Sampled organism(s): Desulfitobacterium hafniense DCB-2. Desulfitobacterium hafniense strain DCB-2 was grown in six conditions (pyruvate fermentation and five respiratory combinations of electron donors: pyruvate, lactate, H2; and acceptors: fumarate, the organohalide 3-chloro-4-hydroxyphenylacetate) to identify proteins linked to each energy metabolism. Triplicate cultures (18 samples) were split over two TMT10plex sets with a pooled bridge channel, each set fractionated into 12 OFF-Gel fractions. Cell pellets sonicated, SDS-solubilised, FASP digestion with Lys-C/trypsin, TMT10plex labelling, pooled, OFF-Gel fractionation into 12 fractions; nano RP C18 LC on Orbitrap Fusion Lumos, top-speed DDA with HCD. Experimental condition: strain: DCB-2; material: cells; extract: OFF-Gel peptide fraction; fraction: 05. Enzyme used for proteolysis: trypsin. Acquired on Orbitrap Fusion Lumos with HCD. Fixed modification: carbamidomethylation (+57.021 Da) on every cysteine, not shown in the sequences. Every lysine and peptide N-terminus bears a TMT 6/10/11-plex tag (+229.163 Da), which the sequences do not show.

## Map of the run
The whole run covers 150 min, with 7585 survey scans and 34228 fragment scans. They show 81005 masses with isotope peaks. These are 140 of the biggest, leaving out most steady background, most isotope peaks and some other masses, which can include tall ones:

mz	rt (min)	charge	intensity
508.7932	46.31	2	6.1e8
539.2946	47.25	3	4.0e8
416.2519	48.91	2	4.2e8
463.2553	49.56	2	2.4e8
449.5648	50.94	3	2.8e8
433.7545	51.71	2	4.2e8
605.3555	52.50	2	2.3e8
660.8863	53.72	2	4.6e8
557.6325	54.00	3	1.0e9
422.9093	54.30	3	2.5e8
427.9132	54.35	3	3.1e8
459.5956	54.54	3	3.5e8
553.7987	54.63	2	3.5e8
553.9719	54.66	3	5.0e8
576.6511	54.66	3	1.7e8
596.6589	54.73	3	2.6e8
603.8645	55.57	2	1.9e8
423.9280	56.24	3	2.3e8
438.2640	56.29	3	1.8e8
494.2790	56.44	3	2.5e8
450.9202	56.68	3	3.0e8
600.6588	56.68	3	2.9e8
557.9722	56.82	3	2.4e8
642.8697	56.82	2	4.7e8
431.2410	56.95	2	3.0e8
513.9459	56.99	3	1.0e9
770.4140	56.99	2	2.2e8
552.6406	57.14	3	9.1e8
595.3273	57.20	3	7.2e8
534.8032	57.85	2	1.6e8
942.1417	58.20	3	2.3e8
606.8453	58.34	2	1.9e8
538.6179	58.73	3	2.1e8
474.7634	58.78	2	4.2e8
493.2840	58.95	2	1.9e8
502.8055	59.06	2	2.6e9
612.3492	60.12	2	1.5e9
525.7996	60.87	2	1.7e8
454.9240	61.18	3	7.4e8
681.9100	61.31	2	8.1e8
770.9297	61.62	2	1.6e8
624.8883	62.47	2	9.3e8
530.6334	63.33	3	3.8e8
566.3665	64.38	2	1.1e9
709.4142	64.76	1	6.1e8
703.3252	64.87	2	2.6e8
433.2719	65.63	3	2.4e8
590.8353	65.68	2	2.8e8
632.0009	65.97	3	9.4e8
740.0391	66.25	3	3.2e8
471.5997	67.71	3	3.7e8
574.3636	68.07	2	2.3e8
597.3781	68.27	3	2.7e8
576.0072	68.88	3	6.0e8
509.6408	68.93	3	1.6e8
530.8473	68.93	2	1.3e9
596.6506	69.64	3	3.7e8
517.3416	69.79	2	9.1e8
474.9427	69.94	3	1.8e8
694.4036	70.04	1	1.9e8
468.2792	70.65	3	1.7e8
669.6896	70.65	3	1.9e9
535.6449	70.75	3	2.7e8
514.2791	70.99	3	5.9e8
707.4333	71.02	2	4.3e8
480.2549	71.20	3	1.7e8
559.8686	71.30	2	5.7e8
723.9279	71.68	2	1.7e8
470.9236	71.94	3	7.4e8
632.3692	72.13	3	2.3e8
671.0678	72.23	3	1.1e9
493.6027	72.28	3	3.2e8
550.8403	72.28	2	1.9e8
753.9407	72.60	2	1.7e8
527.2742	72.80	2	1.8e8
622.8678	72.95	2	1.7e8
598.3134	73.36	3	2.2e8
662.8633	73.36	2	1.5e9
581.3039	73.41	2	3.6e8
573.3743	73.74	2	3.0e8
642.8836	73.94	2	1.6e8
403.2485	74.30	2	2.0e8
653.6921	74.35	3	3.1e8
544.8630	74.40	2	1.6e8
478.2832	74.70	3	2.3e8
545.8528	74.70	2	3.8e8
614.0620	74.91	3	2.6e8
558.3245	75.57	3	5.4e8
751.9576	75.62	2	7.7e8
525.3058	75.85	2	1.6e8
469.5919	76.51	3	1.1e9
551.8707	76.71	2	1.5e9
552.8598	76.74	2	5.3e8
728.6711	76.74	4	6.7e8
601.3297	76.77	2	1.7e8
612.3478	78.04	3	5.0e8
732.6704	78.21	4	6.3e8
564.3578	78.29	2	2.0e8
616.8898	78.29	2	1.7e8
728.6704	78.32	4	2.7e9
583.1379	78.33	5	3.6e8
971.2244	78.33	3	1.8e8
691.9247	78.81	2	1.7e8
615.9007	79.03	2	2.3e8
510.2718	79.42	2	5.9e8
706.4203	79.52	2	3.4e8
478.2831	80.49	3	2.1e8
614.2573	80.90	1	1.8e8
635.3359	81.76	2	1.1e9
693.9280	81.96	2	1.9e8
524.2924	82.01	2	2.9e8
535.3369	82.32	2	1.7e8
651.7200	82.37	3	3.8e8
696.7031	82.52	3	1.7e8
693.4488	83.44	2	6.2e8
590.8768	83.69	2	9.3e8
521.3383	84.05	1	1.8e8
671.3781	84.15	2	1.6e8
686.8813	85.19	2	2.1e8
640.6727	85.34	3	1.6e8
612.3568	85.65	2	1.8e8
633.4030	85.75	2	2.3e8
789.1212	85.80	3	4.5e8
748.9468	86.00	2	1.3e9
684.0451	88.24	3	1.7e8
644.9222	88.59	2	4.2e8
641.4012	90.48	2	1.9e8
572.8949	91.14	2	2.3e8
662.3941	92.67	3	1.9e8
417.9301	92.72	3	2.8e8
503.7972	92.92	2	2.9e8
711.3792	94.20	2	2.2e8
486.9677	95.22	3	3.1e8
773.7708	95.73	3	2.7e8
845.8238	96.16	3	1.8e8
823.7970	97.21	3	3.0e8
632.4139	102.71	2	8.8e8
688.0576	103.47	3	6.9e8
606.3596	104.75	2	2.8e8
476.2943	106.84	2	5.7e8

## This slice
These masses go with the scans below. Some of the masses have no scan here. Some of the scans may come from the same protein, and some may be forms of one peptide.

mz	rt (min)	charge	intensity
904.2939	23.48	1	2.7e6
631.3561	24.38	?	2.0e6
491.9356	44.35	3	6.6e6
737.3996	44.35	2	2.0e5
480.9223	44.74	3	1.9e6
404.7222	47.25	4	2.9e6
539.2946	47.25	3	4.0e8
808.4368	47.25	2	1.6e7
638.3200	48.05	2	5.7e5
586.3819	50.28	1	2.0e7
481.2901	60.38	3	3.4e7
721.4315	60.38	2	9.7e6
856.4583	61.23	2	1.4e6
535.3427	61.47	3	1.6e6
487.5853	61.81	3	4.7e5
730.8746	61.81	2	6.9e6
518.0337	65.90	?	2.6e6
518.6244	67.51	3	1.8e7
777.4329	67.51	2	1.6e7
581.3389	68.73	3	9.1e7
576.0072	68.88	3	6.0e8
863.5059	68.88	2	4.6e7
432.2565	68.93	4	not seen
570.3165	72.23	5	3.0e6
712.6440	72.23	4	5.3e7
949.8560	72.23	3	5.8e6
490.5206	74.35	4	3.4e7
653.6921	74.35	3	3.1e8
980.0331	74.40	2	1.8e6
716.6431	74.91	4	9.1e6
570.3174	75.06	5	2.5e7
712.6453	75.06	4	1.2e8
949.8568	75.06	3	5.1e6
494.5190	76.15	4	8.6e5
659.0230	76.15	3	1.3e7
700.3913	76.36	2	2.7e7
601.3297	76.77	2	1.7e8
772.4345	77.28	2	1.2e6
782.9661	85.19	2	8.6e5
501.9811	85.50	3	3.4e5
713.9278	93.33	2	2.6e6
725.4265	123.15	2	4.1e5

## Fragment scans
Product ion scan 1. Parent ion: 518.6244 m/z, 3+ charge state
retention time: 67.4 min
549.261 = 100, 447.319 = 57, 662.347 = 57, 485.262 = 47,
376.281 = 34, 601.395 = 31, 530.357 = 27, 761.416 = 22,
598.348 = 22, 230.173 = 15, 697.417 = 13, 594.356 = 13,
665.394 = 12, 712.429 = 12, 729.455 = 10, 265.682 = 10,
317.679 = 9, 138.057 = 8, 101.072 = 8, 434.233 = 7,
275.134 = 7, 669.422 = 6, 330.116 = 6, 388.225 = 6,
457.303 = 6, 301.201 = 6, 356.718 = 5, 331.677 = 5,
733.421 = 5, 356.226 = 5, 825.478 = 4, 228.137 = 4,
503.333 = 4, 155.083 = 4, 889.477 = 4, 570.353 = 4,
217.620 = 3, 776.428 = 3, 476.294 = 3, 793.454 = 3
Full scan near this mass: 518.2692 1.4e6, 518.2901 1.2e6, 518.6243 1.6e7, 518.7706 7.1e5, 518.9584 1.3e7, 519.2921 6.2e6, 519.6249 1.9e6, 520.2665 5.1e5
Best candidate: GM[+15.9949]DLVQAM[+15.9949]AK 99%
Source protein: Carbon monoxide dehydrogenase (Dhaf_2798, B8FXA3)
Annotation: b3 = 549.261; y2 = 447.319; b4 = 662.347; b3-CH4SO = 485.262; y1 = 376.281; y4-CH4SO = 601.395; y3-CH4SO = 530.357; b5 = 761.416; b4-CH4SO = 598.348; intact tag = 230.173; b5-CH4SO = 697.417; y3 = 594.356; y4 = 665.394; y5-CH4SO = 729.455; immonium Q = 101.072; b2 = 434.233; a5 = 733.421; b6-CH4SO = 825.478; int VQ = 228.137; b6 = 889.477; y5-NH3 = 776.428; y5 = 793.454

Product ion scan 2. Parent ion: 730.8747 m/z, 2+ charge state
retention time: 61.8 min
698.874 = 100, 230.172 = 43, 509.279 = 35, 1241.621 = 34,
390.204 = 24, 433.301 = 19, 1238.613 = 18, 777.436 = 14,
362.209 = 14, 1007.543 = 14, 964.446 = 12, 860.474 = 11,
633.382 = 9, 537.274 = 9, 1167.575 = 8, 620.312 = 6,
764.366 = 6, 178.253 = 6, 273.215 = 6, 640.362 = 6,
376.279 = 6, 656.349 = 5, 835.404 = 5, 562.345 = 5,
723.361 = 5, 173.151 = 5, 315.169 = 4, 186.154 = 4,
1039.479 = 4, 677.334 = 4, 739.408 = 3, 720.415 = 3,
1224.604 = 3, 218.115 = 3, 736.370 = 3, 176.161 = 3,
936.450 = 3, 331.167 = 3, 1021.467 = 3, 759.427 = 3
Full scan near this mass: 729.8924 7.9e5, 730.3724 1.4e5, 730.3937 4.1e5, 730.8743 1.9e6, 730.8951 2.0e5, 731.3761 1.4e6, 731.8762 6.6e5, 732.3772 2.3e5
Best candidate: CFM[+15.9949]GSAEGK 99%
Source protein: Glycine betaine methyltransferase (mtgB, Q24SP7)
Annotation: parent-CH4SO++ = 698.874; intact tag = 230.172; a2 = 509.279; b1 = 390.204; y2 = 433.301; y6 = 777.436; a1 = 362.209; y8-CH4SO = 1007.543; b7-CH4SO = 964.446; y7-CH4SO = 860.474; y4 = 633.382; b2 = 537.274; b3-CH4SO = 620.312; b5-CH4SO = 764.366; y1 = 376.279; b6-CH4SO = 835.404; y3 = 562.345; b4-CH4SO = 677.334; y5 = 720.415; b8-CH4SO = 1021.467; y6-H2O = 759.427

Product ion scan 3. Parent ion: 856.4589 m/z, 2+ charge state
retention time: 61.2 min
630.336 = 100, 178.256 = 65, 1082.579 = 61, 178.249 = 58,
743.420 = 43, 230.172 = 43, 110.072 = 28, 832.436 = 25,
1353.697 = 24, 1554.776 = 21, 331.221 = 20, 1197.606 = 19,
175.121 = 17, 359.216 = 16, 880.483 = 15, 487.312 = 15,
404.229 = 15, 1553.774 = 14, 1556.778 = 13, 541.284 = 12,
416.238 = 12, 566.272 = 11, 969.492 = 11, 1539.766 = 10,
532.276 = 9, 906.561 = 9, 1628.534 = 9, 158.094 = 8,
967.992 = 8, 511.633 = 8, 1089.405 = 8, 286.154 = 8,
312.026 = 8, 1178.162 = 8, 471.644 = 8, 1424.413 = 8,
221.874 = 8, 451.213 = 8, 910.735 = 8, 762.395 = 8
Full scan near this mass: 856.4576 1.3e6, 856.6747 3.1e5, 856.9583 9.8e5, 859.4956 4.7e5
Best candidate: EGVDLHSNNLTQR 99%
Source protein: Putative transcriptional regulator, GntR family (Dhaf_3288, B8G2F6)
Annotation: b4 = 630.336; y9 = 1082.579; b5 = 743.420; intact tag = 230.172; immonium H = 110.072; y7 = 832.436; y12 = 1353.697; a1 = 331.221; y10 = 1197.606; y1 = 175.121; b1 = 359.216; b6 = 880.483; a3 = 487.312; y3 = 404.229; b8++ = 541.284; b2 = 416.238; y8 = 969.492; b8-H2O++ = 532.276; y1-NH3 = 158.094; y2-NH3 = 286.154

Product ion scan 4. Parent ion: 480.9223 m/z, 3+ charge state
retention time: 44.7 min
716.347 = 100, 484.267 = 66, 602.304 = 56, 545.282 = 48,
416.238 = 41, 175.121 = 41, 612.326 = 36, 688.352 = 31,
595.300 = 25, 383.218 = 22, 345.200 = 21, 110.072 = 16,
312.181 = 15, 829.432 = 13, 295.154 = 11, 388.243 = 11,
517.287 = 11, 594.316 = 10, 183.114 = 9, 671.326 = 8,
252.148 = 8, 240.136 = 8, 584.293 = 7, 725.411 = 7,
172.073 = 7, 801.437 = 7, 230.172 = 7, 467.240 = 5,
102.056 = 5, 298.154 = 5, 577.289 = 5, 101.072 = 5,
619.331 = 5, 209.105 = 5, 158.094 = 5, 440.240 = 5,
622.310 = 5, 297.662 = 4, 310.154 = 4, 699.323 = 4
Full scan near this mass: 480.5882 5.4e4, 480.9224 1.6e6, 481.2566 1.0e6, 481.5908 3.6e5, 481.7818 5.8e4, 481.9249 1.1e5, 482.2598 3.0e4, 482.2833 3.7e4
Best candidate: DAEGNLQTAHR 99%
Source protein: Uncharacterized protein (Dhaf_0886, B8FX63)
Annotation: b5 = 716.347; y4 = 484.267; b4 = 602.304; b3 = 545.282; b2 = 416.238; y1 = 175.121; y5 = 612.326; a5 = 688.352; y5-NH3 = 595.300; y3 = 383.218; b1 = 345.200; immonium H = 110.072; y2 = 312.181; b6 = 829.432; y2-NH3 = 295.154; a2 = 388.243; a3 = 517.287; y5-H2O = 594.316; b4-H2O = 584.293; y6 = 725.411; int GN = 172.073; a6 = 801.437; intact tag = 230.172; y4-NH3 = 467.240; immonium E = 102.056; y5-NH3++ = 298.154; immonium Q = 101.072; int AH = 209.105; y1-NH3 = 158.094; y5-H2O++ = 297.662; int TAH = 310.154; b5-NH3 = 699.323

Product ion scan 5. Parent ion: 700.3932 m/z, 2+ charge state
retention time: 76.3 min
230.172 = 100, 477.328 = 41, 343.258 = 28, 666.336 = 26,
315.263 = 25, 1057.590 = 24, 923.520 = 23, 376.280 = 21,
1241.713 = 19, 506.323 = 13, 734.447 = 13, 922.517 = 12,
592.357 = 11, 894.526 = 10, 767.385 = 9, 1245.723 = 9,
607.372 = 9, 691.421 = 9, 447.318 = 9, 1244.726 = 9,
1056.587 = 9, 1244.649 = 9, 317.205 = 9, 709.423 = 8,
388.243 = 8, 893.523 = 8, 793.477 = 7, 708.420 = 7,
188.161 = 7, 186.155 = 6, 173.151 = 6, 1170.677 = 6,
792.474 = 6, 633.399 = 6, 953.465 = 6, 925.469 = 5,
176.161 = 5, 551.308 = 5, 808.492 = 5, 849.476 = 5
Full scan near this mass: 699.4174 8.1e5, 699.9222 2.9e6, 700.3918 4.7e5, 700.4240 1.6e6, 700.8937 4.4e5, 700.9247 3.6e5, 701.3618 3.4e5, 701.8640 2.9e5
Best candidate: SAYDTWAK 99%
Source protein: Glycine betaine methyltransferase (mtgB, Q24SP7)
Annotation: intact tag = 230.172; b4 = 666.336; y1 = 376.280; y4 = 734.447; b5 = 767.385; y2 = 447.318; b1 = 317.205; b2 = 388.243; y3 = 633.399; b6 = 953.465; a6 = 925.469; b3 = 551.308; y5 = 849.476
Another precursor seems to contribute: IYTTVDTK/2 at m/z 699.92, with y2 = 477.328; b2 = 506.323; y3 = 592.357; b3 = 607.372; y4 = 691.421; b4 = 708.420; y5 = 792.474; y6 = 893.523; b6 = 922.517; y7 = 1056.587

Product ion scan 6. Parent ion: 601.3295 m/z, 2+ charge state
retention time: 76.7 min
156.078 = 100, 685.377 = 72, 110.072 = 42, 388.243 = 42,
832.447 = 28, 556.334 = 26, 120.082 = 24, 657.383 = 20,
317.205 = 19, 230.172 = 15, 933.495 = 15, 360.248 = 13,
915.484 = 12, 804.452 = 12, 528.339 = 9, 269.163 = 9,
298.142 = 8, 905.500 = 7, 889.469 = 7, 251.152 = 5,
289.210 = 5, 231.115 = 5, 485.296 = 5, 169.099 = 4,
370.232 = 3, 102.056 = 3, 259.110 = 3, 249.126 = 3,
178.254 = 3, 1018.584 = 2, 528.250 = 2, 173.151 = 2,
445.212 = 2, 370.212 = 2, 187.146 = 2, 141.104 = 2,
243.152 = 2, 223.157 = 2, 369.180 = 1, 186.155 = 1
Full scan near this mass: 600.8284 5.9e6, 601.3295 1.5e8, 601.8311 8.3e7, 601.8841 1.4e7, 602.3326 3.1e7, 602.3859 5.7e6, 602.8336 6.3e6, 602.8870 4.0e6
Best candidate: SAPAEFTLH 99%
Source protein: Glycine betaine methyltransferase (mtgB, Q24SP7)
Annotation: y1 = 156.078; b5 = 685.377; immonium H = 110.072; b2 = 388.243; b6 = 832.447; b4 = 556.334; immonium F = 120.082; a5 = 657.383; b1 = 317.205; intact tag = 230.172; b7 = 933.495; a2 = 360.248; b7-H2O = 915.484; a6 = 804.452; a4 = 528.339; y2 = 269.163; int PAE = 298.142; a7 = 905.500; y2-H2O = 251.152; a1 = 289.210; int FT-H2O = 231.115; b3 = 485.296; int AP = 169.099; b2-H2O = 370.232; immonium E = 102.056; int FT = 249.126; int PAEF = 445.212; y3 = 370.212; int AP-CO = 141.104; int APAE = 369.180

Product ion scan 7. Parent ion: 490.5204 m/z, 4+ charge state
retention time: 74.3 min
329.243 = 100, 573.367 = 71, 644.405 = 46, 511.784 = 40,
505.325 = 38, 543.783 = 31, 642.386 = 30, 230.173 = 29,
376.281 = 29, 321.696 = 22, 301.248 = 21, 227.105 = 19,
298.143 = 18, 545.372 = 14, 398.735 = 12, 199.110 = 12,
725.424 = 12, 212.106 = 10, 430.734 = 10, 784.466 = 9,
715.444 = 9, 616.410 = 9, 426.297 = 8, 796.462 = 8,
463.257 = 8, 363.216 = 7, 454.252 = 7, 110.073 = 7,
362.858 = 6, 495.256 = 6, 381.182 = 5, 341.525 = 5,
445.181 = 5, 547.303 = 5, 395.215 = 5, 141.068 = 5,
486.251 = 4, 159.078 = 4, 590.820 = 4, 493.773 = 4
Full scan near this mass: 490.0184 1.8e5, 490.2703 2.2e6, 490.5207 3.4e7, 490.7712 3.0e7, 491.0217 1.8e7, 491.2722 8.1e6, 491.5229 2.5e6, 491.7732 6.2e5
Best candidate: VPFAASAPEAM[+15.9949]HEK 99%
Source protein: Carbon monoxide dehydrogenase (Dhaf_2798, B8FXA3)
Annotation: b1 = 329.243; b3 = 573.367; b4 = 644.405; y7-CH4SO++ = 511.784; y2 = 505.325; y7++ = 543.783; y3 = 642.386; intact tag = 230.173; y1 = 376.281; y3++ = 321.696; a1 = 301.248; int PE = 227.105; int APE = 298.143; a3 = 545.372; y5-CH4SO++ = 398.735; int PE-CO = 199.110; y4-CH4SO = 725.424; y5++ = 430.734; b6-H2O = 784.466; b5 = 715.444; a4 = 616.410; b2 = 426.297; y5-CH4SO = 796.462; y6-CH4SO++ = 463.257; y4-CH4SO++ = 363.216; immonium H = 110.073; y7+++ = 362.858; y6++ = 495.256; int PEAM[+15.9949] = 445.181; y4++ = 395.215; int AS-H2O = 141.068; y6-H2O++ = 486.251; int AS = 159.078

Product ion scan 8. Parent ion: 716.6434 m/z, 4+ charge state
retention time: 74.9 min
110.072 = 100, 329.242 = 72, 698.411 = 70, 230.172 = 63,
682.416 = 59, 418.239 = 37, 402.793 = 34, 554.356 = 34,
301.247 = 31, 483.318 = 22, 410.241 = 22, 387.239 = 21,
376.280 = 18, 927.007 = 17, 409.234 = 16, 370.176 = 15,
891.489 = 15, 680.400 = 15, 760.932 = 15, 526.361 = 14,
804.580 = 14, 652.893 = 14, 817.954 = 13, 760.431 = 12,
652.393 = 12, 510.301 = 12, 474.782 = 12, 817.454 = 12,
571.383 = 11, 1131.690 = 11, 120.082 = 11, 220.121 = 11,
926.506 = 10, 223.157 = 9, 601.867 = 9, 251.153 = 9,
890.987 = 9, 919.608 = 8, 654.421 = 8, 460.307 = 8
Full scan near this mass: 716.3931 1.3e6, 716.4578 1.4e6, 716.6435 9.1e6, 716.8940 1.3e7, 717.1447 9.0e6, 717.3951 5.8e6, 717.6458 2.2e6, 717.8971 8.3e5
Best candidate: VPGAQH[+15.9949]LAFNSETAM[+15.9949]EDAKK 70%
Source protein: Carbon monoxide dehydrogenase (Dhaf_2798, B8FXA3), if the peptide is right
Annotation: immonium H = 110.072; b1 = 329.242; intact tag = 230.172; b5 = 682.416; b6++ = 418.239; y3++ = 402.793; b4 = 554.356; a1 = 301.247; b3 = 483.318; y1 = 376.280; b6-H2O++ = 409.234; a4 = 526.361; y3 = 804.580; b8++ = 510.301; b7++ = 474.782; b6-H2O = 817.454; y6-CH4SO = 1131.690; immonium F = 120.082; y4 = 919.608; a5 = 654.421; y4++ = 460.307

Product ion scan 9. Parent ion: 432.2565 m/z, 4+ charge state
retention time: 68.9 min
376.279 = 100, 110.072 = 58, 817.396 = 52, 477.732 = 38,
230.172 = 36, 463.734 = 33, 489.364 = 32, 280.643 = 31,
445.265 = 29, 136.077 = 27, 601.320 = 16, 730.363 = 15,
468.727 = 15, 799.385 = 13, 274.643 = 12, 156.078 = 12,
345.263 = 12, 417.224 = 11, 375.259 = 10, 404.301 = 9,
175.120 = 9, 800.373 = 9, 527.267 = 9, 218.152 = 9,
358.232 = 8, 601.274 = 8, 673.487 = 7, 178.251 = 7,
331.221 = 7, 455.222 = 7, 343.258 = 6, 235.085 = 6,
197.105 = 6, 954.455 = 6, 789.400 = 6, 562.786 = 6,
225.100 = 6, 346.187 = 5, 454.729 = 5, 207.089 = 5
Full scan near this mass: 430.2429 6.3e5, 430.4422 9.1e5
Best candidate: QQDESHVAILK 99%
Source protein: Carbon monoxide dehydrogenase (Dhaf_2798, B8FXA3)
Annotation: y1 = 376.279; immonium H = 110.072; b5 = 817.396; b6++ = 477.732; intact tag = 230.172; y2 = 489.364; b3 = 601.320; b4 = 730.363; b6-H2O++ = 468.727; b5-H2O = 799.385; b5-NH3 = 800.373; b7++ = 527.267; b1 = 358.232; y4 = 673.487; int SH-CO = 197.105; b6 = 954.455; a5 = 789.400; b8++ = 562.786; int SH = 225.100; int SH-H2O = 207.089

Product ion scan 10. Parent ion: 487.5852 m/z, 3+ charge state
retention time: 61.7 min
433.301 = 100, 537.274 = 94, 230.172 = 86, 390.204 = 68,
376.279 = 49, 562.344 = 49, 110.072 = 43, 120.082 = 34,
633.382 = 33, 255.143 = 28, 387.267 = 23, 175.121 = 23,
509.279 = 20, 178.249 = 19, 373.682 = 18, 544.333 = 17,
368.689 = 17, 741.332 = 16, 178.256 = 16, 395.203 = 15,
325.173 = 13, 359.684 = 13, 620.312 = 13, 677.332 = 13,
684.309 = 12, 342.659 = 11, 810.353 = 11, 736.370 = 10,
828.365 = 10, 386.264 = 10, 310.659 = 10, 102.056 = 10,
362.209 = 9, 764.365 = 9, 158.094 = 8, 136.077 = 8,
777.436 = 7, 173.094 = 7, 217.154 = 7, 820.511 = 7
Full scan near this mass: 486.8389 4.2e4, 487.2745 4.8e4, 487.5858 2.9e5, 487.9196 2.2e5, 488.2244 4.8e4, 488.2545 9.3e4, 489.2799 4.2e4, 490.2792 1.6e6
The same neutral mass as scan 2, at another charge and at about the same time. The peaks in common include that scan's b1, b2, y1, y2, y3, y4 and y6.
Best candidate: CFM[+15.9949]GSAEGK 99%
Source protein: Glycine betaine methyltransferase (mtgB, Q24SP7)
Annotation: y2 = 433.301; b2 = 537.274; intact tag = 230.172; b1 = 390.204; y1 = 376.279; y3 = 562.344; immonium F = 120.082; y4 = 633.382; a2 = 509.279; y3-H2O = 544.333; b4 = 741.332; b3-CH4SO = 620.312; b4-CH4SO = 677.332; b3 = 684.309; b5-H2O = 810.353; b5 = 828.365; immonium E = 102.056; a1 = 362.209; b5-CH4SO = 764.365; y6 = 777.436; y2++ = 217.154

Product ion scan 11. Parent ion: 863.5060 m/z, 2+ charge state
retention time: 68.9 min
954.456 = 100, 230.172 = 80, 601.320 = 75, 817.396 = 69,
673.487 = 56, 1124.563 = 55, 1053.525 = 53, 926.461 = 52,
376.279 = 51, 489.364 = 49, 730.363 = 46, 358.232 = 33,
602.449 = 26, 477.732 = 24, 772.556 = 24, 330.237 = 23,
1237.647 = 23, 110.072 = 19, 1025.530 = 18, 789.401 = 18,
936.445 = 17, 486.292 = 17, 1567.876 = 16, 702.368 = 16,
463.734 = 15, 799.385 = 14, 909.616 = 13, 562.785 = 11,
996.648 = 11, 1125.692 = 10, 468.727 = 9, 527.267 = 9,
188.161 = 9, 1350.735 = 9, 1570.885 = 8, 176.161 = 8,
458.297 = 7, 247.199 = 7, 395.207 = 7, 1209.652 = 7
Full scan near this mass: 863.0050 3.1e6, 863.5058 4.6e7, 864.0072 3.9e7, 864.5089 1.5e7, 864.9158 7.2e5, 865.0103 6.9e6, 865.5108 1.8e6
The same neutral mass as scan 9, at another charge and at about the same time. Recurring here: that scan's b5, b6, b6++, b7++, b8++, y1, y2 and y4.
Best candidate: QQDESHVAILK 99%
Source protein: Carbon monoxide dehydrogenase (Dhaf_2798, B8FXA3)
Annotation: b6 = 954.456; intact tag = 230.172; b3 = 601.320; b5 = 817.396; y4 = 673.487; b8 = 1124.563; b7 = 1053.525; a6 = 926.461; y1 = 376.279; y2 = 489.364; b4 = 730.363; b1 = 358.232; y3 = 602.449; b6++ = 477.732; y5 = 772.556; a1 = 330.237; b9 = 1237.647; immonium H = 110.072; a7 = 1025.530; a5 = 789.401; b6-H2O = 936.445; b2 = 486.292; a4 = 702.368; b5-H2O = 799.385; y6 = 909.616; b8++ = 562.785; y7 = 996.648; y8 = 1125.692; b6-H2O++ = 468.727; b7++ = 527.267; b10 = 1350.735; a2 = 458.297; int SHVA = 395.207; a9 = 1209.652

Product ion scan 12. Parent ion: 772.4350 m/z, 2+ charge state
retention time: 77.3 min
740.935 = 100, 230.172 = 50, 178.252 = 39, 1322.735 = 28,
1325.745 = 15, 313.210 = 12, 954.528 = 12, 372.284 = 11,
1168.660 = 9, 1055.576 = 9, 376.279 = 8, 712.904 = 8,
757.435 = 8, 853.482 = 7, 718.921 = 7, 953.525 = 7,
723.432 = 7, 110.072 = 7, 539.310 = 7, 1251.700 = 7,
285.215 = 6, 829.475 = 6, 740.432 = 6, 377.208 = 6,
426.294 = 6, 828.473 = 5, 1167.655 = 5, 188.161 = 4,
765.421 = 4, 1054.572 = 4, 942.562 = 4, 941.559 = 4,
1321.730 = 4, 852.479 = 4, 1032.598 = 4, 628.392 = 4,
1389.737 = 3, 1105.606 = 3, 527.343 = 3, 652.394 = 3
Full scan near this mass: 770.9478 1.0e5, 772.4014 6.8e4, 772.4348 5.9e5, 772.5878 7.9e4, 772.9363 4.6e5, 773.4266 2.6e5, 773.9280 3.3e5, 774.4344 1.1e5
Best candidate: M[+15.9949]ITTEAIM[+31.9898]K 40%
Source protein: Carbon monoxide dehydrogenase (Dhaf_2798, B8FXA3), if the peptide is right
Annotation: intact tag = 230.172; y1 = 376.279; b5-CH4SO = 757.435; y6 = 953.525; y4 = 723.432; y2 = 539.310; parent-CH4SO++ = 740.432; b1 = 377.208; b2-CH4SO = 426.294; b6-CH4SO = 828.473; y8 = 1167.655; y7 = 1054.572; b7-CH4SO iso1 = 942.562; b7-CH4SO = 941.559; y5 = 852.479; b4-CH4SO = 628.392; b3-CH4SO = 527.343; y3 = 652.394

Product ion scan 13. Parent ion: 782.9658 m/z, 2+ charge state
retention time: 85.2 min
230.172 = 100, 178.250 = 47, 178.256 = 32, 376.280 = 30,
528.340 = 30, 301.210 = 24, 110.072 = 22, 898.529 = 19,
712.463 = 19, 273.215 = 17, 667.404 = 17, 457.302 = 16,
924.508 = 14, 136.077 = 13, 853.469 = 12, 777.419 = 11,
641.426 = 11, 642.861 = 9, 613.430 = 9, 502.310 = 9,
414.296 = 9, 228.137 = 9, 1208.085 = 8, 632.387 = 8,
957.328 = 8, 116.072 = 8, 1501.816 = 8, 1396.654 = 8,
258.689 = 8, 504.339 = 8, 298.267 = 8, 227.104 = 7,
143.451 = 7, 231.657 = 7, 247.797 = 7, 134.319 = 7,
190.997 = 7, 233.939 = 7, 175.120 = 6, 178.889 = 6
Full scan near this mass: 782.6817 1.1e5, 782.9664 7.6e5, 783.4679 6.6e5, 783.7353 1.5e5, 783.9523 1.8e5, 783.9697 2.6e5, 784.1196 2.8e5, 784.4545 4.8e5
Best candidate: ALNLAADYQK 99%
Source protein: Shikimate dehydrogenase (NADP(+)) (aroE, Q24UV9)
Annotation: intact tag = 230.172; y1 = 376.280; b3 = 528.340; b1 = 301.210; b7 = 898.529; b5 = 712.463; a1 = 273.215; y3 = 667.404; y6 = 924.508; immonium Y = 136.077; y5 = 853.469; b4 = 641.426; a4 = 613.430; b2 = 414.296; y2 = 504.339

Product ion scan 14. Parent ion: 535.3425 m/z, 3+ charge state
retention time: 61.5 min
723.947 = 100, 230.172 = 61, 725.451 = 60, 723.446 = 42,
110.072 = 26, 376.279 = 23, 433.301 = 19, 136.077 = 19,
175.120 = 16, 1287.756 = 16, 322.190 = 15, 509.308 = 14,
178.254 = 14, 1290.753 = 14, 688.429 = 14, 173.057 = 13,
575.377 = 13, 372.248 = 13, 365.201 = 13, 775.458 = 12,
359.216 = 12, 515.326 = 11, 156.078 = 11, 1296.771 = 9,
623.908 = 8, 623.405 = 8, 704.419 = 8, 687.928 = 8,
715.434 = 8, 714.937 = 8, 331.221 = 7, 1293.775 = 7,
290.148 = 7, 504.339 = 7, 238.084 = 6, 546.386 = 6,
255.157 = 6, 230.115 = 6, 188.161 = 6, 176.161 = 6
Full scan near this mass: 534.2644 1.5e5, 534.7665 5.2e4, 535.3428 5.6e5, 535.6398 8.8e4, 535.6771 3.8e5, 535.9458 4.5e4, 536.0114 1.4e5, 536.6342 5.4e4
Best candidate: ELKAEAQK 90%
Source protein: Carbon monoxide dehydrogenase (Dhaf_2798, B8FXA3)
Annotation: intact tag = 230.172; y1 = 376.279; y3 = 575.377; y5 = 775.458; b1 = 359.216; b5++ = 515.326; y7++ iso1 = 623.908; y7++ = 623.405; y4 = 704.419; a1 = 331.221; y2 = 504.339

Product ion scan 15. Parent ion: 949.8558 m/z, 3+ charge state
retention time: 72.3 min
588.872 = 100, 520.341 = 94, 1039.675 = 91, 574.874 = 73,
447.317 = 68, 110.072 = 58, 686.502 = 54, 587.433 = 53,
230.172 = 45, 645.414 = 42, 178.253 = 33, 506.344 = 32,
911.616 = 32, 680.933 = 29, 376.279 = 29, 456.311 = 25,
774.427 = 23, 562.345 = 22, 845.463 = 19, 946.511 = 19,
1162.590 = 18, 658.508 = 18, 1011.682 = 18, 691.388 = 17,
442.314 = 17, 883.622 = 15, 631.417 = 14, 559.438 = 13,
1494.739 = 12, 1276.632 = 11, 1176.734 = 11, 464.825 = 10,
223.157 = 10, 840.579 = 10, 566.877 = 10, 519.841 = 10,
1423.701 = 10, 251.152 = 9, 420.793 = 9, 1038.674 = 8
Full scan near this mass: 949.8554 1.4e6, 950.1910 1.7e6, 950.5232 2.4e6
Best candidate: KVPGAQHLAFNSETAM[+15.9949]EDAK 99%
Source protein: Carbon monoxide dehydrogenase (Dhaf_2798, B8FXA3)
Annotation: b7++ = 588.872; b6++ = 520.341; b6 = 1039.675; y2 = 447.317; immonium H = 110.072; b2 = 686.502; b1 = 587.433; intact tag = 230.172; b8++ = 645.414; b5 = 911.616; b9++ = 680.933; y1 = 376.279; b5++ = 456.311; y5-CH4SO = 774.427; y3 = 562.345; y6-CH4SO = 845.463; y7-CH4SO = 946.511; y9-CH4SO = 1162.590; a2 = 658.508; a6 = 1011.682; y4 = 691.388; a5 = 883.622; a1 = 559.438; y12-CH4SO = 1494.739; y10-CH4SO = 1276.632; b7 = 1176.734; int HL-CO = 223.157; b4 = 840.579; y11-CH4SO = 1423.701; int HL = 251.152; b4++ = 420.793

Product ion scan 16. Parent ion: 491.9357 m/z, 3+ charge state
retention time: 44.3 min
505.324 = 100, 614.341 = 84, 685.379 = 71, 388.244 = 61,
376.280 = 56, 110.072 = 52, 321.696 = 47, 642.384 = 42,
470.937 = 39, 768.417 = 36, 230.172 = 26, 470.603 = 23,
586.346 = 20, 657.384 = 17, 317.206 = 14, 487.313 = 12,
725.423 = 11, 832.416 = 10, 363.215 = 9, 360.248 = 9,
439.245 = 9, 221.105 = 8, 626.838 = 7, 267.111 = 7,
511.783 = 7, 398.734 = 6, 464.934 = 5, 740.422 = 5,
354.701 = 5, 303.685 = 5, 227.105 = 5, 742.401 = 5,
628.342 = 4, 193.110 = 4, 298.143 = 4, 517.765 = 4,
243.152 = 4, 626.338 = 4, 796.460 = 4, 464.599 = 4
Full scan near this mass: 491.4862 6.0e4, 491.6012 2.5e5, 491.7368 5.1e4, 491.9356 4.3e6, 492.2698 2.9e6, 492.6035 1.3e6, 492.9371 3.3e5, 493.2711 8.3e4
Against scan 7, the neutral mass is about 485.27 Da lighter. The peaks in common include that scan's y1, y2, y3 and y3++.
Best candidate: SAPEAM[+15.9949]HEK 99%
Source protein: Carbon monoxide dehydrogenase (Dhaf_2798, B8FXA3)
Annotation: y2 = 505.324; b4 = 614.341; b5 = 685.379; b2 = 388.244; y1 = 376.280; immonium H = 110.072; y3++ = 321.696; y3 = 642.384; parent-CH4SO+++ iso1 = 470.937; b6-CH4SO = 768.417; intact tag = 230.172; parent-CH4SO+++ = 470.603; a4 = 586.346; a5 = 657.384; b1 = 317.206; y2-H2O = 487.313; y4-CH4SO = 725.423; b6 = 832.416; a2 = 360.248; int HE = 267.111; int PE = 227.105; int APE = 298.143; y5-CH4SO = 796.460

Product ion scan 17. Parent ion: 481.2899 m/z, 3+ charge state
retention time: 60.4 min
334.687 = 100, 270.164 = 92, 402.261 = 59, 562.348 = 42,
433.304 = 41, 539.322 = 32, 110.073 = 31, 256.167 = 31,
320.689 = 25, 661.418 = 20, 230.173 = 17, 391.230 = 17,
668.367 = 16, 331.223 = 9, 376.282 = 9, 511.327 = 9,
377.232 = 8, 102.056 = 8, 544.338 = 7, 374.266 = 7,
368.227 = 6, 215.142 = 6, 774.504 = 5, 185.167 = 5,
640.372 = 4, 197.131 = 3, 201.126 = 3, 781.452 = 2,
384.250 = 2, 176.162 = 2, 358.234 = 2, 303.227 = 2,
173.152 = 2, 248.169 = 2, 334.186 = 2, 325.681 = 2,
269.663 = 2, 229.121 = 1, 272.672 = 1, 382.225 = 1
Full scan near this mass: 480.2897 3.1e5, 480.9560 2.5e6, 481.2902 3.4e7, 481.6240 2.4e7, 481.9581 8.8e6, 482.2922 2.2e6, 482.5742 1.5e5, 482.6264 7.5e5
Best candidate: TAHELVEGK 99%
Source protein: Carbon monoxide dehydrogenase (Dhaf_2798, B8FXA3)
Annotation: b4++ = 334.687; b3++ = 270.164; b2 = 402.261; y3 = 562.348; y2 = 433.304; b3 = 539.322; immonium H = 110.073; y4 = 661.418; intact tag = 230.173; b5++ = 391.230; b4 = 668.367; b1 = 331.223; y1 = 376.282; a3 = 511.327; immonium E = 102.056; y3-H2O = 544.338; a2 = 374.266; y5 = 774.504; a4 = 640.372; int VE-CO = 201.126; b5 = 781.452; b2-H2O = 384.250; a1 = 303.227; b4-H2O++ = 325.681; int VE = 229.121; y3-H2O++ = 272.672; b5-H2O++ = 382.225

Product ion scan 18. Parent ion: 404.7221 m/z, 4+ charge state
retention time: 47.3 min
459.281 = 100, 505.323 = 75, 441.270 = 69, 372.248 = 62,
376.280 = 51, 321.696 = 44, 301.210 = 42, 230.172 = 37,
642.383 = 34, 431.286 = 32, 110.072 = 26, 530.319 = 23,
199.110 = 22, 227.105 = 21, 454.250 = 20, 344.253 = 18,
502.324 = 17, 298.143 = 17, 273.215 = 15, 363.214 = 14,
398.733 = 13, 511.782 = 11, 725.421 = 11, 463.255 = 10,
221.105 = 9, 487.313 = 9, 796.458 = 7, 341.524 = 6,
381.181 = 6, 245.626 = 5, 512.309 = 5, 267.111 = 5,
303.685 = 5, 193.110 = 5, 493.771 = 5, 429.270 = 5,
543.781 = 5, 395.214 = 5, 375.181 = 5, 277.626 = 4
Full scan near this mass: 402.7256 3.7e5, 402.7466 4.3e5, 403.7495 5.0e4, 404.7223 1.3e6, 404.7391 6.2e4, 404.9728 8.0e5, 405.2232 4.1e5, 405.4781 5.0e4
Relative to scan 16, the neutral mass is about 142.07 Da heavier. Shared peaks include that scan's y1, y2, y3 and y3++. Moved by the same mass: scan 16's b1 to 459.281 (b3 here), b2 to 530.319 (b4 here).
Best candidate: AASAPEAM[+15.9949]HEK 95%
Source protein: Carbon monoxide dehydrogenase (Dhaf_2798, B8FXA3)
Annotation: b3 = 459.281; y2 = 505.323; b3-H2O = 441.270; b2 = 372.248; y1 = 376.280; y3++ = 321.696; b1 = 301.210; intact tag = 230.172; y3 = 642.383; a3 = 431.286; immonium H = 110.072; b4 = 530.319; int PE-CO = 199.110; int PE = 227.105; a2 = 344.253; a4 = 502.324; int APE = 298.143; a1 = 273.215; y4-CH4SO++ = 363.214; y7-CH4SO++ = 511.782; y4-CH4SO = 725.421; y2-H2O = 487.313; y5-CH4SO = 796.458; b4-H2O = 512.309; int HE = 267.111; y7++ = 543.781; y4++ = 395.214

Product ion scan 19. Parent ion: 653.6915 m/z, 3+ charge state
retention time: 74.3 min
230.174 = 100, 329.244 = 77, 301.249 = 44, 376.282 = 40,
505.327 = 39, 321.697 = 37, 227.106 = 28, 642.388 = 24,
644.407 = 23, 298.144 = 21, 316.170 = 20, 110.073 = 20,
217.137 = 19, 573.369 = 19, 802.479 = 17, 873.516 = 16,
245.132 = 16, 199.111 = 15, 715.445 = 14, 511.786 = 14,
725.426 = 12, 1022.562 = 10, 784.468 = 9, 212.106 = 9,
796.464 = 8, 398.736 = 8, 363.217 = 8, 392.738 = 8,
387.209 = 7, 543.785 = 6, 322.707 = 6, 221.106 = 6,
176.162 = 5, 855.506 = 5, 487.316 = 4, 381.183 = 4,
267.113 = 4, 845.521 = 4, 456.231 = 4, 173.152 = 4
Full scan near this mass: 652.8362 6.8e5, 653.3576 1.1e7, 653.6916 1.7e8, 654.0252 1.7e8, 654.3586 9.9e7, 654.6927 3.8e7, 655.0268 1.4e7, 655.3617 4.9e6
The same neutral mass as scan 7, at another charge and at about the same time. Recurring here: that scan's b3, b4, b5, y1, y2, y3, y3++ and y7++.
Best candidate: VPFAASAPEAM[+15.9949]HEK 99%
Source protein: Carbon monoxide dehydrogenase (Dhaf_2798, B8FXA3)
Annotation: intact tag = 230.174; b1 = 329.244; a1 = 301.249; y1 = 376.282; y2 = 505.327; y3++ = 321.697; int PE = 227.106; y3 = 642.388; b4 = 644.407; int APE = 298.144; int PFA = 316.170; immonium H = 110.073; int PF-CO = 217.137; b3 = 573.369; b6 = 802.479; b7 = 873.516; int PF = 245.132; int PE-CO = 199.111; b5 = 715.445; y7-CH4SO++ = 511.786; y4-CH4SO = 725.426; y7-CH4SO = 1022.562; b6-H2O = 784.468; y5-CH4SO = 796.464; int PFAA = 387.209; y7++ = 543.785; b7-H2O = 855.506; y2-H2O = 487.316; int HE = 267.113; a7 = 845.521

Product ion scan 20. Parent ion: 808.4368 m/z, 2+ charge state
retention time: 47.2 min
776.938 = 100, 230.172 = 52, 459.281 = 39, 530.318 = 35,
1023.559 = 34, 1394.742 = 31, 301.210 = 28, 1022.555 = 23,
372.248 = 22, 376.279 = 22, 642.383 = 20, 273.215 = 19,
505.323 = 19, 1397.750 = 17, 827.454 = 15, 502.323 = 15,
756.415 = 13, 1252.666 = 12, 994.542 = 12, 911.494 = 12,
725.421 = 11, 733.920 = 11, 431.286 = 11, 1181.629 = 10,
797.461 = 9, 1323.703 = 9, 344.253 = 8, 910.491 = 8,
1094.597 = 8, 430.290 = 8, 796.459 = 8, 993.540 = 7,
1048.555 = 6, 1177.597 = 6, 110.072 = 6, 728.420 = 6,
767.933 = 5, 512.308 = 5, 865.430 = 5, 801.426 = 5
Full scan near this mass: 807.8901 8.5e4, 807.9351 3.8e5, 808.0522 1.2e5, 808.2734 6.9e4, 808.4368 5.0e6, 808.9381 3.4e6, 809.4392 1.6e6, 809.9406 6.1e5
The same neutral mass as scan 18, in a different charge state and at about the same time. Recurring here: that scan's b1, b2, b3, b4, y1, y2 and y3.
Best candidate: AASAPEAM[+15.9949]HEK 99%
Source protein: Carbon monoxide dehydrogenase (Dhaf_2798, B8FXA3)
Annotation: intact tag = 230.172; b3 = 459.281; b4 = 530.318; b1 = 301.210; y7-CH4SO = 1022.555; b2 = 372.248; y1 = 376.279; y3 = 642.383; a1 = 273.215; y2 = 505.323; b7 = 827.454; a4 = 502.323; b6 = 756.415; y4-CH4SO = 725.421; a3 = 431.286; a2 = 344.253; b8-CH4SO = 910.491; y5-CH4SO = 796.459; immonium H = 110.072; a6 = 728.420; b4-H2O = 512.308

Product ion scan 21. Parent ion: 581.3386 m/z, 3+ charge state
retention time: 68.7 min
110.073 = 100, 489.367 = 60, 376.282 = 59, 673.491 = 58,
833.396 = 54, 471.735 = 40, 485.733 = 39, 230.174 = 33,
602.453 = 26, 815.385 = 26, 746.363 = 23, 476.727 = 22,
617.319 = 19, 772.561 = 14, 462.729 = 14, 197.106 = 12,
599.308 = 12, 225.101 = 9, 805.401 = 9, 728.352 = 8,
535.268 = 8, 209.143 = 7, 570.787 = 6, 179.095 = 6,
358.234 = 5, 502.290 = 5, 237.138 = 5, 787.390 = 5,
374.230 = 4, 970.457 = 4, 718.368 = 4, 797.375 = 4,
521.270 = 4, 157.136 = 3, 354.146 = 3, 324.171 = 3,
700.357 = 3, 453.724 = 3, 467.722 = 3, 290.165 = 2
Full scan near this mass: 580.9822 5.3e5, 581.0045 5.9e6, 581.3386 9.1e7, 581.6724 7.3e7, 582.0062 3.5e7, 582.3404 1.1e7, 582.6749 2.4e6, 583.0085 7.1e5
Best candidate: not identified

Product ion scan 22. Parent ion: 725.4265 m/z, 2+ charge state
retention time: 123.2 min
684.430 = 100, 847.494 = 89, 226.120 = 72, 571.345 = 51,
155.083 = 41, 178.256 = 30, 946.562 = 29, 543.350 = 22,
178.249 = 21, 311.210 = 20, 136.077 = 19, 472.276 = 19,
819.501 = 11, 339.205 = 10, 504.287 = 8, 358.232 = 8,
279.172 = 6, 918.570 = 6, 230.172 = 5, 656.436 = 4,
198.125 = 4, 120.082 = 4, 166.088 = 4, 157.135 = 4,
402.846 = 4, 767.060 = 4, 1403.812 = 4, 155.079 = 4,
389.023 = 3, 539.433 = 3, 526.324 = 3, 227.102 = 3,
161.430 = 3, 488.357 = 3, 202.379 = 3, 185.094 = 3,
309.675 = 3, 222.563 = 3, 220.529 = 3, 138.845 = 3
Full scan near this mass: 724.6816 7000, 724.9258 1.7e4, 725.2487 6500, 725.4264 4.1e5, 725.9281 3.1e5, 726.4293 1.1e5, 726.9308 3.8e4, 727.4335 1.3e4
Best candidate: QNVLYVPGALF 99%
Source protein: Putative transcriptional regulator, GntR family (Dhaf_3288, B8G2F6)
Annotation: b4 = 684.430; b5 = 847.494; int PGA = 226.120; b3 = 571.345; int PG = 155.083; b6 = 946.562; a3 = 543.350; immonium Y = 136.077; b2 = 472.276; a5 = 819.501; int PGAL = 339.205; y5 = 504.287; b1 = 358.232; y2 = 279.172; a6 = 918.570; intact tag = 230.172; a4 = 656.436; immonium F = 120.082; y1 = 166.088

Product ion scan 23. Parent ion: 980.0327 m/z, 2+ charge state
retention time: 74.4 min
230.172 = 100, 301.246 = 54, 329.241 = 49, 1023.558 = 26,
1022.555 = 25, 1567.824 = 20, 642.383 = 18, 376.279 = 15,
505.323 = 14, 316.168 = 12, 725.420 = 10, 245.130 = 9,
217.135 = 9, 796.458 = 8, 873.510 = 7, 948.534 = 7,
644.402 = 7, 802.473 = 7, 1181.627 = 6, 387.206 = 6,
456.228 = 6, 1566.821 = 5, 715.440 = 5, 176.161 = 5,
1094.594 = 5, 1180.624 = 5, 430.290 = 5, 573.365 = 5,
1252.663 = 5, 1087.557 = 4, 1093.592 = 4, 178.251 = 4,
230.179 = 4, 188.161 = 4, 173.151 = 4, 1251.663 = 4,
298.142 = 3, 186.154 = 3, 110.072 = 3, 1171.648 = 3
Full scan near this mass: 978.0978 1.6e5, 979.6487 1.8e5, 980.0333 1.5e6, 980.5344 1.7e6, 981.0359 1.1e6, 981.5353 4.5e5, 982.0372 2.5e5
The same neutral mass as scan 7, in a different charge state and at about the same time. Shared peaks include that scan's b1, b3, b4, b5, y1, y2 and y3.
Best candidate: VPFAASAPEAM[+15.9949]HEK 99%
Source protein: Carbon monoxide dehydrogenase (Dhaf_2798, B8FXA3)
Annotation: intact tag = 230.172; a1 = 301.246; b1 = 329.241; y7-CH4SO iso1 = 1023.558; y7-CH4SO = 1022.555; y3 = 642.383; y1 = 376.279; y2 = 505.323; int PFA = 316.168; y4-CH4SO = 725.420; y5-CH4SO = 796.458; b7 = 873.510; b4 = 644.402; b6 = 802.473; y9-CH4SO iso1 = 1181.627; int PFAA = 387.206; y13-CH4SO = 1566.821; b5 = 715.440; y8-CH4SO iso1 = 1094.594; y9-CH4SO = 1180.624; b3 = 573.365; y10-CH4SO iso1 = 1252.663; y8-CH4SO = 1093.592; y10-CH4SO = 1251.663; int APE = 298.142; immonium H = 110.072

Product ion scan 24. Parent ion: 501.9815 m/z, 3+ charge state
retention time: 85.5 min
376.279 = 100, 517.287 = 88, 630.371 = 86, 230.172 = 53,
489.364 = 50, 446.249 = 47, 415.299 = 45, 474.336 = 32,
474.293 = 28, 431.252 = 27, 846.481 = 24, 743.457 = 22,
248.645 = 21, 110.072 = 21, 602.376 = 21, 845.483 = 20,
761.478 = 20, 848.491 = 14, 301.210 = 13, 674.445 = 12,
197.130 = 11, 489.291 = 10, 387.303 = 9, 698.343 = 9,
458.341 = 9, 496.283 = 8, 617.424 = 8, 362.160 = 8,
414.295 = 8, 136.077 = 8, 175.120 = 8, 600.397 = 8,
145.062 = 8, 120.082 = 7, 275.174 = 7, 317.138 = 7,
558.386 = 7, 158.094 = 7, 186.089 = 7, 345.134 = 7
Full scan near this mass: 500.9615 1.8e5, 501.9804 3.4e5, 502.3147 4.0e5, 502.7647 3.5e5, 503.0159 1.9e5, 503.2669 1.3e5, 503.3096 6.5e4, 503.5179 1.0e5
Best candidate: TDAILSGQIK 99%
Source protein: Carbon monoxide dehydrogenase (Dhaf_2798, B8FXA3)
Annotation: y1 = 376.279; b3 = 517.287; b4 = 630.371; intact tag = 230.172; y2 = 489.364; b2 = 446.249; b5 = 743.457; a4 = 602.376; y5 = 761.478; y4 = 674.445; a3 = 489.291; y3 = 617.424; y3-NH3 = 600.397; int SG = 145.062; int GQ-CO = 158.094; int GQ = 186.089

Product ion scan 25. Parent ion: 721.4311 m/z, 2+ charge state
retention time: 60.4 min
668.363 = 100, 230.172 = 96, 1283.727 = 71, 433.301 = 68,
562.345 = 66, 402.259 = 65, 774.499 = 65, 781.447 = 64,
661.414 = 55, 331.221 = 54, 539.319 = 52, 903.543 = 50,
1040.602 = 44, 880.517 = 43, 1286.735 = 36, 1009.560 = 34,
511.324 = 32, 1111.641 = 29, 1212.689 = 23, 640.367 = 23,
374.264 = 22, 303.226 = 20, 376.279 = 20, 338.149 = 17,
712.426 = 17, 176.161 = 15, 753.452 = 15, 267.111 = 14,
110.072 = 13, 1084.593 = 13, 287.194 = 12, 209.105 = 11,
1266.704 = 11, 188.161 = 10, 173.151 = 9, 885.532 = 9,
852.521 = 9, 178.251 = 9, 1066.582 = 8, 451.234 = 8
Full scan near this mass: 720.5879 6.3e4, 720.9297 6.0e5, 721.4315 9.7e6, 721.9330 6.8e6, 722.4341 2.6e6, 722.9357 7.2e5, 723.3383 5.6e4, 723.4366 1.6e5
Same neutral mass as scan 17, at another charge and at about the same time. The peaks in common include that scan's b3, b4, b5, y1, y2, y3, y4 and y5.
Best candidate: TAHELVEGK 99%
Source protein: Carbon monoxide dehydrogenase (Dhaf_2798, B8FXA3)
Annotation: b4 = 668.363; intact tag = 230.172; y2 = 433.301; y3 = 562.345; b2 = 402.259; y5 = 774.499; b5 = 781.447; y4 = 661.414; b1 = 331.221; b3 = 539.319; y6 = 903.543; y7 = 1040.602; b6 = 880.517; b7 = 1009.560; a3 = 511.324; y8 = 1111.641; a4 = 640.367; a2 = 374.264; a1 = 303.226; y1 = 376.279; int AHE = 338.149; parent-H2O++ = 712.426; a5 = 753.452; int HE = 267.111; immonium H = 110.072; int AH = 209.105; y6-H2O = 885.532; a6 = 852.521; b8 = 1066.582; int AHEL = 451.234

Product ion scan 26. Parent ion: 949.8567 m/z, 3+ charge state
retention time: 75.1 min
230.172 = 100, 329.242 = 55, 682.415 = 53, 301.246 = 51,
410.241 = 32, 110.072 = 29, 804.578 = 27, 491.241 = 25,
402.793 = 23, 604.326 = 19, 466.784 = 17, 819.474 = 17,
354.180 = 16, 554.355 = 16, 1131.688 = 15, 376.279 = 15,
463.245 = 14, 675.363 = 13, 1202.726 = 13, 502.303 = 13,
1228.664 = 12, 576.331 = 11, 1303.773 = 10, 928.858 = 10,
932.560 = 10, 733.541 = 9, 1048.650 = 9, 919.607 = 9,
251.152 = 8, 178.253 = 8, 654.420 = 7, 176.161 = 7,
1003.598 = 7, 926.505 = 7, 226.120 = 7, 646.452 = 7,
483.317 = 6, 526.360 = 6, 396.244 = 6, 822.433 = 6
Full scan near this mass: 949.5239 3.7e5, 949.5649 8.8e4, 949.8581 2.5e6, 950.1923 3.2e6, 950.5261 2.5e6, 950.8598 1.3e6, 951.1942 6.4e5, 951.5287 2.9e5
Best candidate: VPGAQHLAFNSETAM[+15.9949]EDAKK 99%
Source protein: Carbon monoxide dehydrogenase (Dhaf_2798, B8FXA3)
Annotation: intact tag = 230.172; b1 = 329.242; b5 = 682.415; a1 = 301.246; b6++ = 410.241; immonium H = 110.072; y3 = 804.578; int PGAQH = 491.241; y3++ = 402.793; int PGAQHL = 604.326; b7++ = 466.784; b6 = 819.474; int PGAQ = 354.180; b4 = 554.355; y6-CH4SO = 1131.688; y1 = 376.279; y7-CH4SO = 1202.726; b8++ = 502.303; y8-CH4SO = 1303.773; b7 = 932.560; y2 = 733.541; y5 = 1048.650; y4 = 919.607; int HL = 251.152; a5 = 654.420; b8 = 1003.598; int PGA = 226.120; b3 = 483.317; a4 = 526.360

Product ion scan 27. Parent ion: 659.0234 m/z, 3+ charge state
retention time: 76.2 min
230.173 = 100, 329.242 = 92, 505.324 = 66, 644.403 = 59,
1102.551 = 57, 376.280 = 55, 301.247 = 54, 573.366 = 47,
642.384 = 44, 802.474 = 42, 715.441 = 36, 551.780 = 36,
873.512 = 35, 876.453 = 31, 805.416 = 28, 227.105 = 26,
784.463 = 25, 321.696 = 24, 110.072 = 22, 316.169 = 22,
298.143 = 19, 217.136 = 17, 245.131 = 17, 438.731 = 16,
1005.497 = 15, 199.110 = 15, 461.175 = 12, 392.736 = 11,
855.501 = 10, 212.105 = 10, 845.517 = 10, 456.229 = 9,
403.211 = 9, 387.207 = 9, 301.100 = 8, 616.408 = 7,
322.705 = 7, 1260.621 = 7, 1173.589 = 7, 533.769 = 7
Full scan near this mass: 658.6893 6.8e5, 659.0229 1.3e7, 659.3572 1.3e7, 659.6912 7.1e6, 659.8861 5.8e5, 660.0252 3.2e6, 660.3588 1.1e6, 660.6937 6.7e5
Compared with scan 19, this peptide measures about 16.00 Da heavier. Shared peaks include scan 19's b4, b5, b6, b7, y1, y2, y3 and y3++. Shifted by that mass, divided by the ion's charge: that scan's y7++ to 551.780.
Best candidate: VPFAASAPEAM[+31.9898]HEK 90%
Source protein: Carbon monoxide dehydrogenase (Dhaf_2798, B8FXA3)
Annotation: intact tag = 230.173; b1 = 329.242; y2 = 505.324; b4 = 644.403; y7 = 1102.551; y1 = 376.280; a1 = 301.247; b3 = 573.366; y3 = 642.384; b6 = 802.474; b5 = 715.441; y7++ = 551.780; b7 = 873.512; y5 = 876.453; y4 = 805.416; int PE = 227.105; b6-H2O = 784.463; y3++ = 321.696; immonium H = 110.072; int PFA = 316.169; int APE = 298.143; int PF-CO = 217.136; int PF = 245.131; y5++ = 438.731; y6 = 1005.497; int PE-CO = 199.110; int PEAM[+31.9898] = 461.175; b7-H2O = 855.501; a7 = 845.517; y4++ = 403.211; int PFAA = 387.207; int M[+31.9898]H = 301.100; a4 = 616.408; y9 = 1260.621; y8 = 1173.589

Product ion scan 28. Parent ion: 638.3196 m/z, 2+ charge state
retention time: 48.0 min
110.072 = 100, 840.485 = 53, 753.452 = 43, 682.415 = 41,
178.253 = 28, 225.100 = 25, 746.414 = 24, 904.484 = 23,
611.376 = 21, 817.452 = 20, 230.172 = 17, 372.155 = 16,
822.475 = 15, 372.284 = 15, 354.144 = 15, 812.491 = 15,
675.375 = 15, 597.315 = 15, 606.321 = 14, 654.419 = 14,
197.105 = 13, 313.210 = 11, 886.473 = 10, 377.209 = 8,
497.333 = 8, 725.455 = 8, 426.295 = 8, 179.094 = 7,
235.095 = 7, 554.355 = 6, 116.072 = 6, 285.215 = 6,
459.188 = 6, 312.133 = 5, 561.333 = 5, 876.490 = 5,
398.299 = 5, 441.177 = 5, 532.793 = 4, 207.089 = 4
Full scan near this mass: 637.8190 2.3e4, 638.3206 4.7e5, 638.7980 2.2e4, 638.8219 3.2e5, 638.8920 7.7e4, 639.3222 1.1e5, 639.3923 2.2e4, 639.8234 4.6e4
Best candidate: M[+15.9949]IAGGAASHSE 99%
Source protein: Carbon monoxide dehydrogenase (Dhaf_2798, B8FXA3)
Annotation: immonium H = 110.072; b8-CH4SO = 840.485; b7-CH4SO = 753.452; b6-CH4SO = 682.415; b6 = 746.414; b8 = 904.484; b5-CH4SO = 611.376; b7 = 817.452; intact tag = 230.172; y3 = 372.155; y3-H2O = 354.144; b5 = 675.375; parent-CH4SO++ = 606.321; b8-H2O = 886.473; b1 = 377.209; b3-CH4SO = 497.333; b2-CH4SO = 426.295; y2 = 235.095; b4-CH4SO = 554.355; y4 = 459.188; int SHS = 312.133; b3 = 561.333; a8 = 876.490; y4-H2O = 441.177

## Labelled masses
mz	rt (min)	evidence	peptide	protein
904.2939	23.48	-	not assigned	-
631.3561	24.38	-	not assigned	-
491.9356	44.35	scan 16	SAPEAM[+15.9949]HEK	Carbon monoxide dehydrogenase (B8FXA3)
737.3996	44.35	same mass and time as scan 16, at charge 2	SAPEAM[+15.9949]HEK	Carbon monoxide dehydrogenase (B8FXA3)
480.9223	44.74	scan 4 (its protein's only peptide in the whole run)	DAEGNLQTAHR	Uncharacterized protein (B8FX63) (rests on one peptide)
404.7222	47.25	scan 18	AASAPEAM[+15.9949]HEK	Carbon monoxide dehydrogenase (B8FXA3)
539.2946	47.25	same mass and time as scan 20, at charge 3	AASAPEAM[+15.9949]HEK	Carbon monoxide dehydrogenase (B8FXA3)
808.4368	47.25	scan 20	AASAPEAM[+15.9949]HEK	Carbon monoxide dehydrogenase (B8FXA3)
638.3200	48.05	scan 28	M[+15.9949]IAGGAASHSE	Carbon monoxide dehydrogenase (B8FXA3)
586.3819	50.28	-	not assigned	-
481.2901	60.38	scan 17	TAHELVEGK	Carbon monoxide dehydrogenase (B8FXA3)
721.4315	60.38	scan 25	TAHELVEGK	Carbon monoxide dehydrogenase (B8FXA3)
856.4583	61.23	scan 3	EGVDLHSNNLTQR	Putative transcriptional regulator, GntR family (B8G2F6)
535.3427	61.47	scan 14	ELKAEAQK	Carbon monoxide dehydrogenase (B8FXA3)
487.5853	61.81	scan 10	CFM[+15.9949]GSAEGK	mtgB
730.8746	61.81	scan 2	CFM[+15.9949]GSAEGK	mtgB
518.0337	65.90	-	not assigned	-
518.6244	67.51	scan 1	GM[+15.9949]DLVQAM[+15.9949]AK	Carbon monoxide dehydrogenase (B8FXA3)
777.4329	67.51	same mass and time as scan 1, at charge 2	GM[+15.9949]DLVQAM[+15.9949]AK	Carbon monoxide dehydrogenase (B8FXA3)
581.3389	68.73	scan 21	not assigned	-
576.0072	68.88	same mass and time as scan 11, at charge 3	QQDESHVAILK	Carbon monoxide dehydrogenase (B8FXA3)
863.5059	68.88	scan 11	QQDESHVAILK	Carbon monoxide dehydrogenase (B8FXA3)
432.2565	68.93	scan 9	QQDESHVAILK	Carbon monoxide dehydrogenase (B8FXA3)
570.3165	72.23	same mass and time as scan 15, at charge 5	KVPGAQHLAFNSETAM[+15.9949]EDAK	Carbon monoxide dehydrogenase (B8FXA3)
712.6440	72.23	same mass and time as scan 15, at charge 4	KVPGAQHLAFNSETAM[+15.9949]EDAK	Carbon monoxide dehydrogenase (B8FXA3)
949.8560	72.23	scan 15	KVPGAQHLAFNSETAM[+15.9949]EDAK	Carbon monoxide dehydrogenase (B8FXA3)
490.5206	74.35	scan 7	VPFAASAPEAM[+15.9949]HEK	Carbon monoxide dehydrogenase (B8FXA3)
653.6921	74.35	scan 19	VPFAASAPEAM[+15.9949]HEK	Carbon monoxide dehydrogenase (B8FXA3)
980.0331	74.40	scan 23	VPFAASAPEAM[+15.9949]HEK	Carbon monoxide dehydrogenase (B8FXA3)
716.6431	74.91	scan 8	VPGAQH[+15.9949]LAFNSETAM[+15.9949]EDAKK (uncertain)	Carbon monoxide dehydrogenase (B8FXA3), if the peptide is right
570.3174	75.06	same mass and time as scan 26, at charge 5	VPGAQHLAFNSETAM[+15.9949]EDAKK	Carbon monoxide dehydrogenase (B8FXA3)
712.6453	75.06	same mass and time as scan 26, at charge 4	VPGAQHLAFNSETAM[+15.9949]EDAKK	Carbon monoxide dehydrogenase (B8FXA3)
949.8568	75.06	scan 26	VPGAQHLAFNSETAM[+15.9949]EDAKK	Carbon monoxide dehydrogenase (B8FXA3)
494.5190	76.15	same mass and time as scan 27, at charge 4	VPFAASAPEAM[+31.9898]HEK	Carbon monoxide dehydrogenase (B8FXA3)
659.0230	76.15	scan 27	VPFAASAPEAM[+31.9898]HEK	Carbon monoxide dehydrogenase (B8FXA3)
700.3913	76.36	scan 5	SAYDTWAK	mtgB
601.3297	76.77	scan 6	SAPAEFTLH	mtgB
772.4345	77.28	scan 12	M[+15.9949]ITTEAIM[+31.9898]K (only a guess)	Carbon monoxide dehydrogenase (B8FXA3), if the peptide is right
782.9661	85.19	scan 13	ALNLAADYQK	aroE
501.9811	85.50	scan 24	TDAILSGQIK	Carbon monoxide dehydrogenase (B8FXA3)
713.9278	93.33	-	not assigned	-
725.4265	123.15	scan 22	QNVLYVPGALF	Putative transcriptional regulator, GntR family (B8G2F6)

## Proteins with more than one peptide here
- Scans 1, 7, 9, 11, 14, 15, 16, 17, 18, 19, 20, 23, 24, 25, 26, 27 and 28: 11 peptides of Carbon monoxide dehydrogenase (Dhaf_2798, B8FXA3). These scans cover residues 105-115, 123-131, 296-303, 378-398, 450-459, 473-483, 554-563 and 572-585 of its 672 residues. Scans 8 and 12 may belong here too.
- Scans 2, 5, 6 and 10: 3 peptides of Glycine betaine methyltransferase (mtgB, Q24SP7). These scans cover residues 68-76, 163-171 and 425-432 of its 479 residues.
- Scans 3 and 22: 2 peptides of Putative transcriptional regulator, GntR family (Dhaf_3288, B8G2F6). These scans cover residues 257-269 and 341-351 of its 386 residues.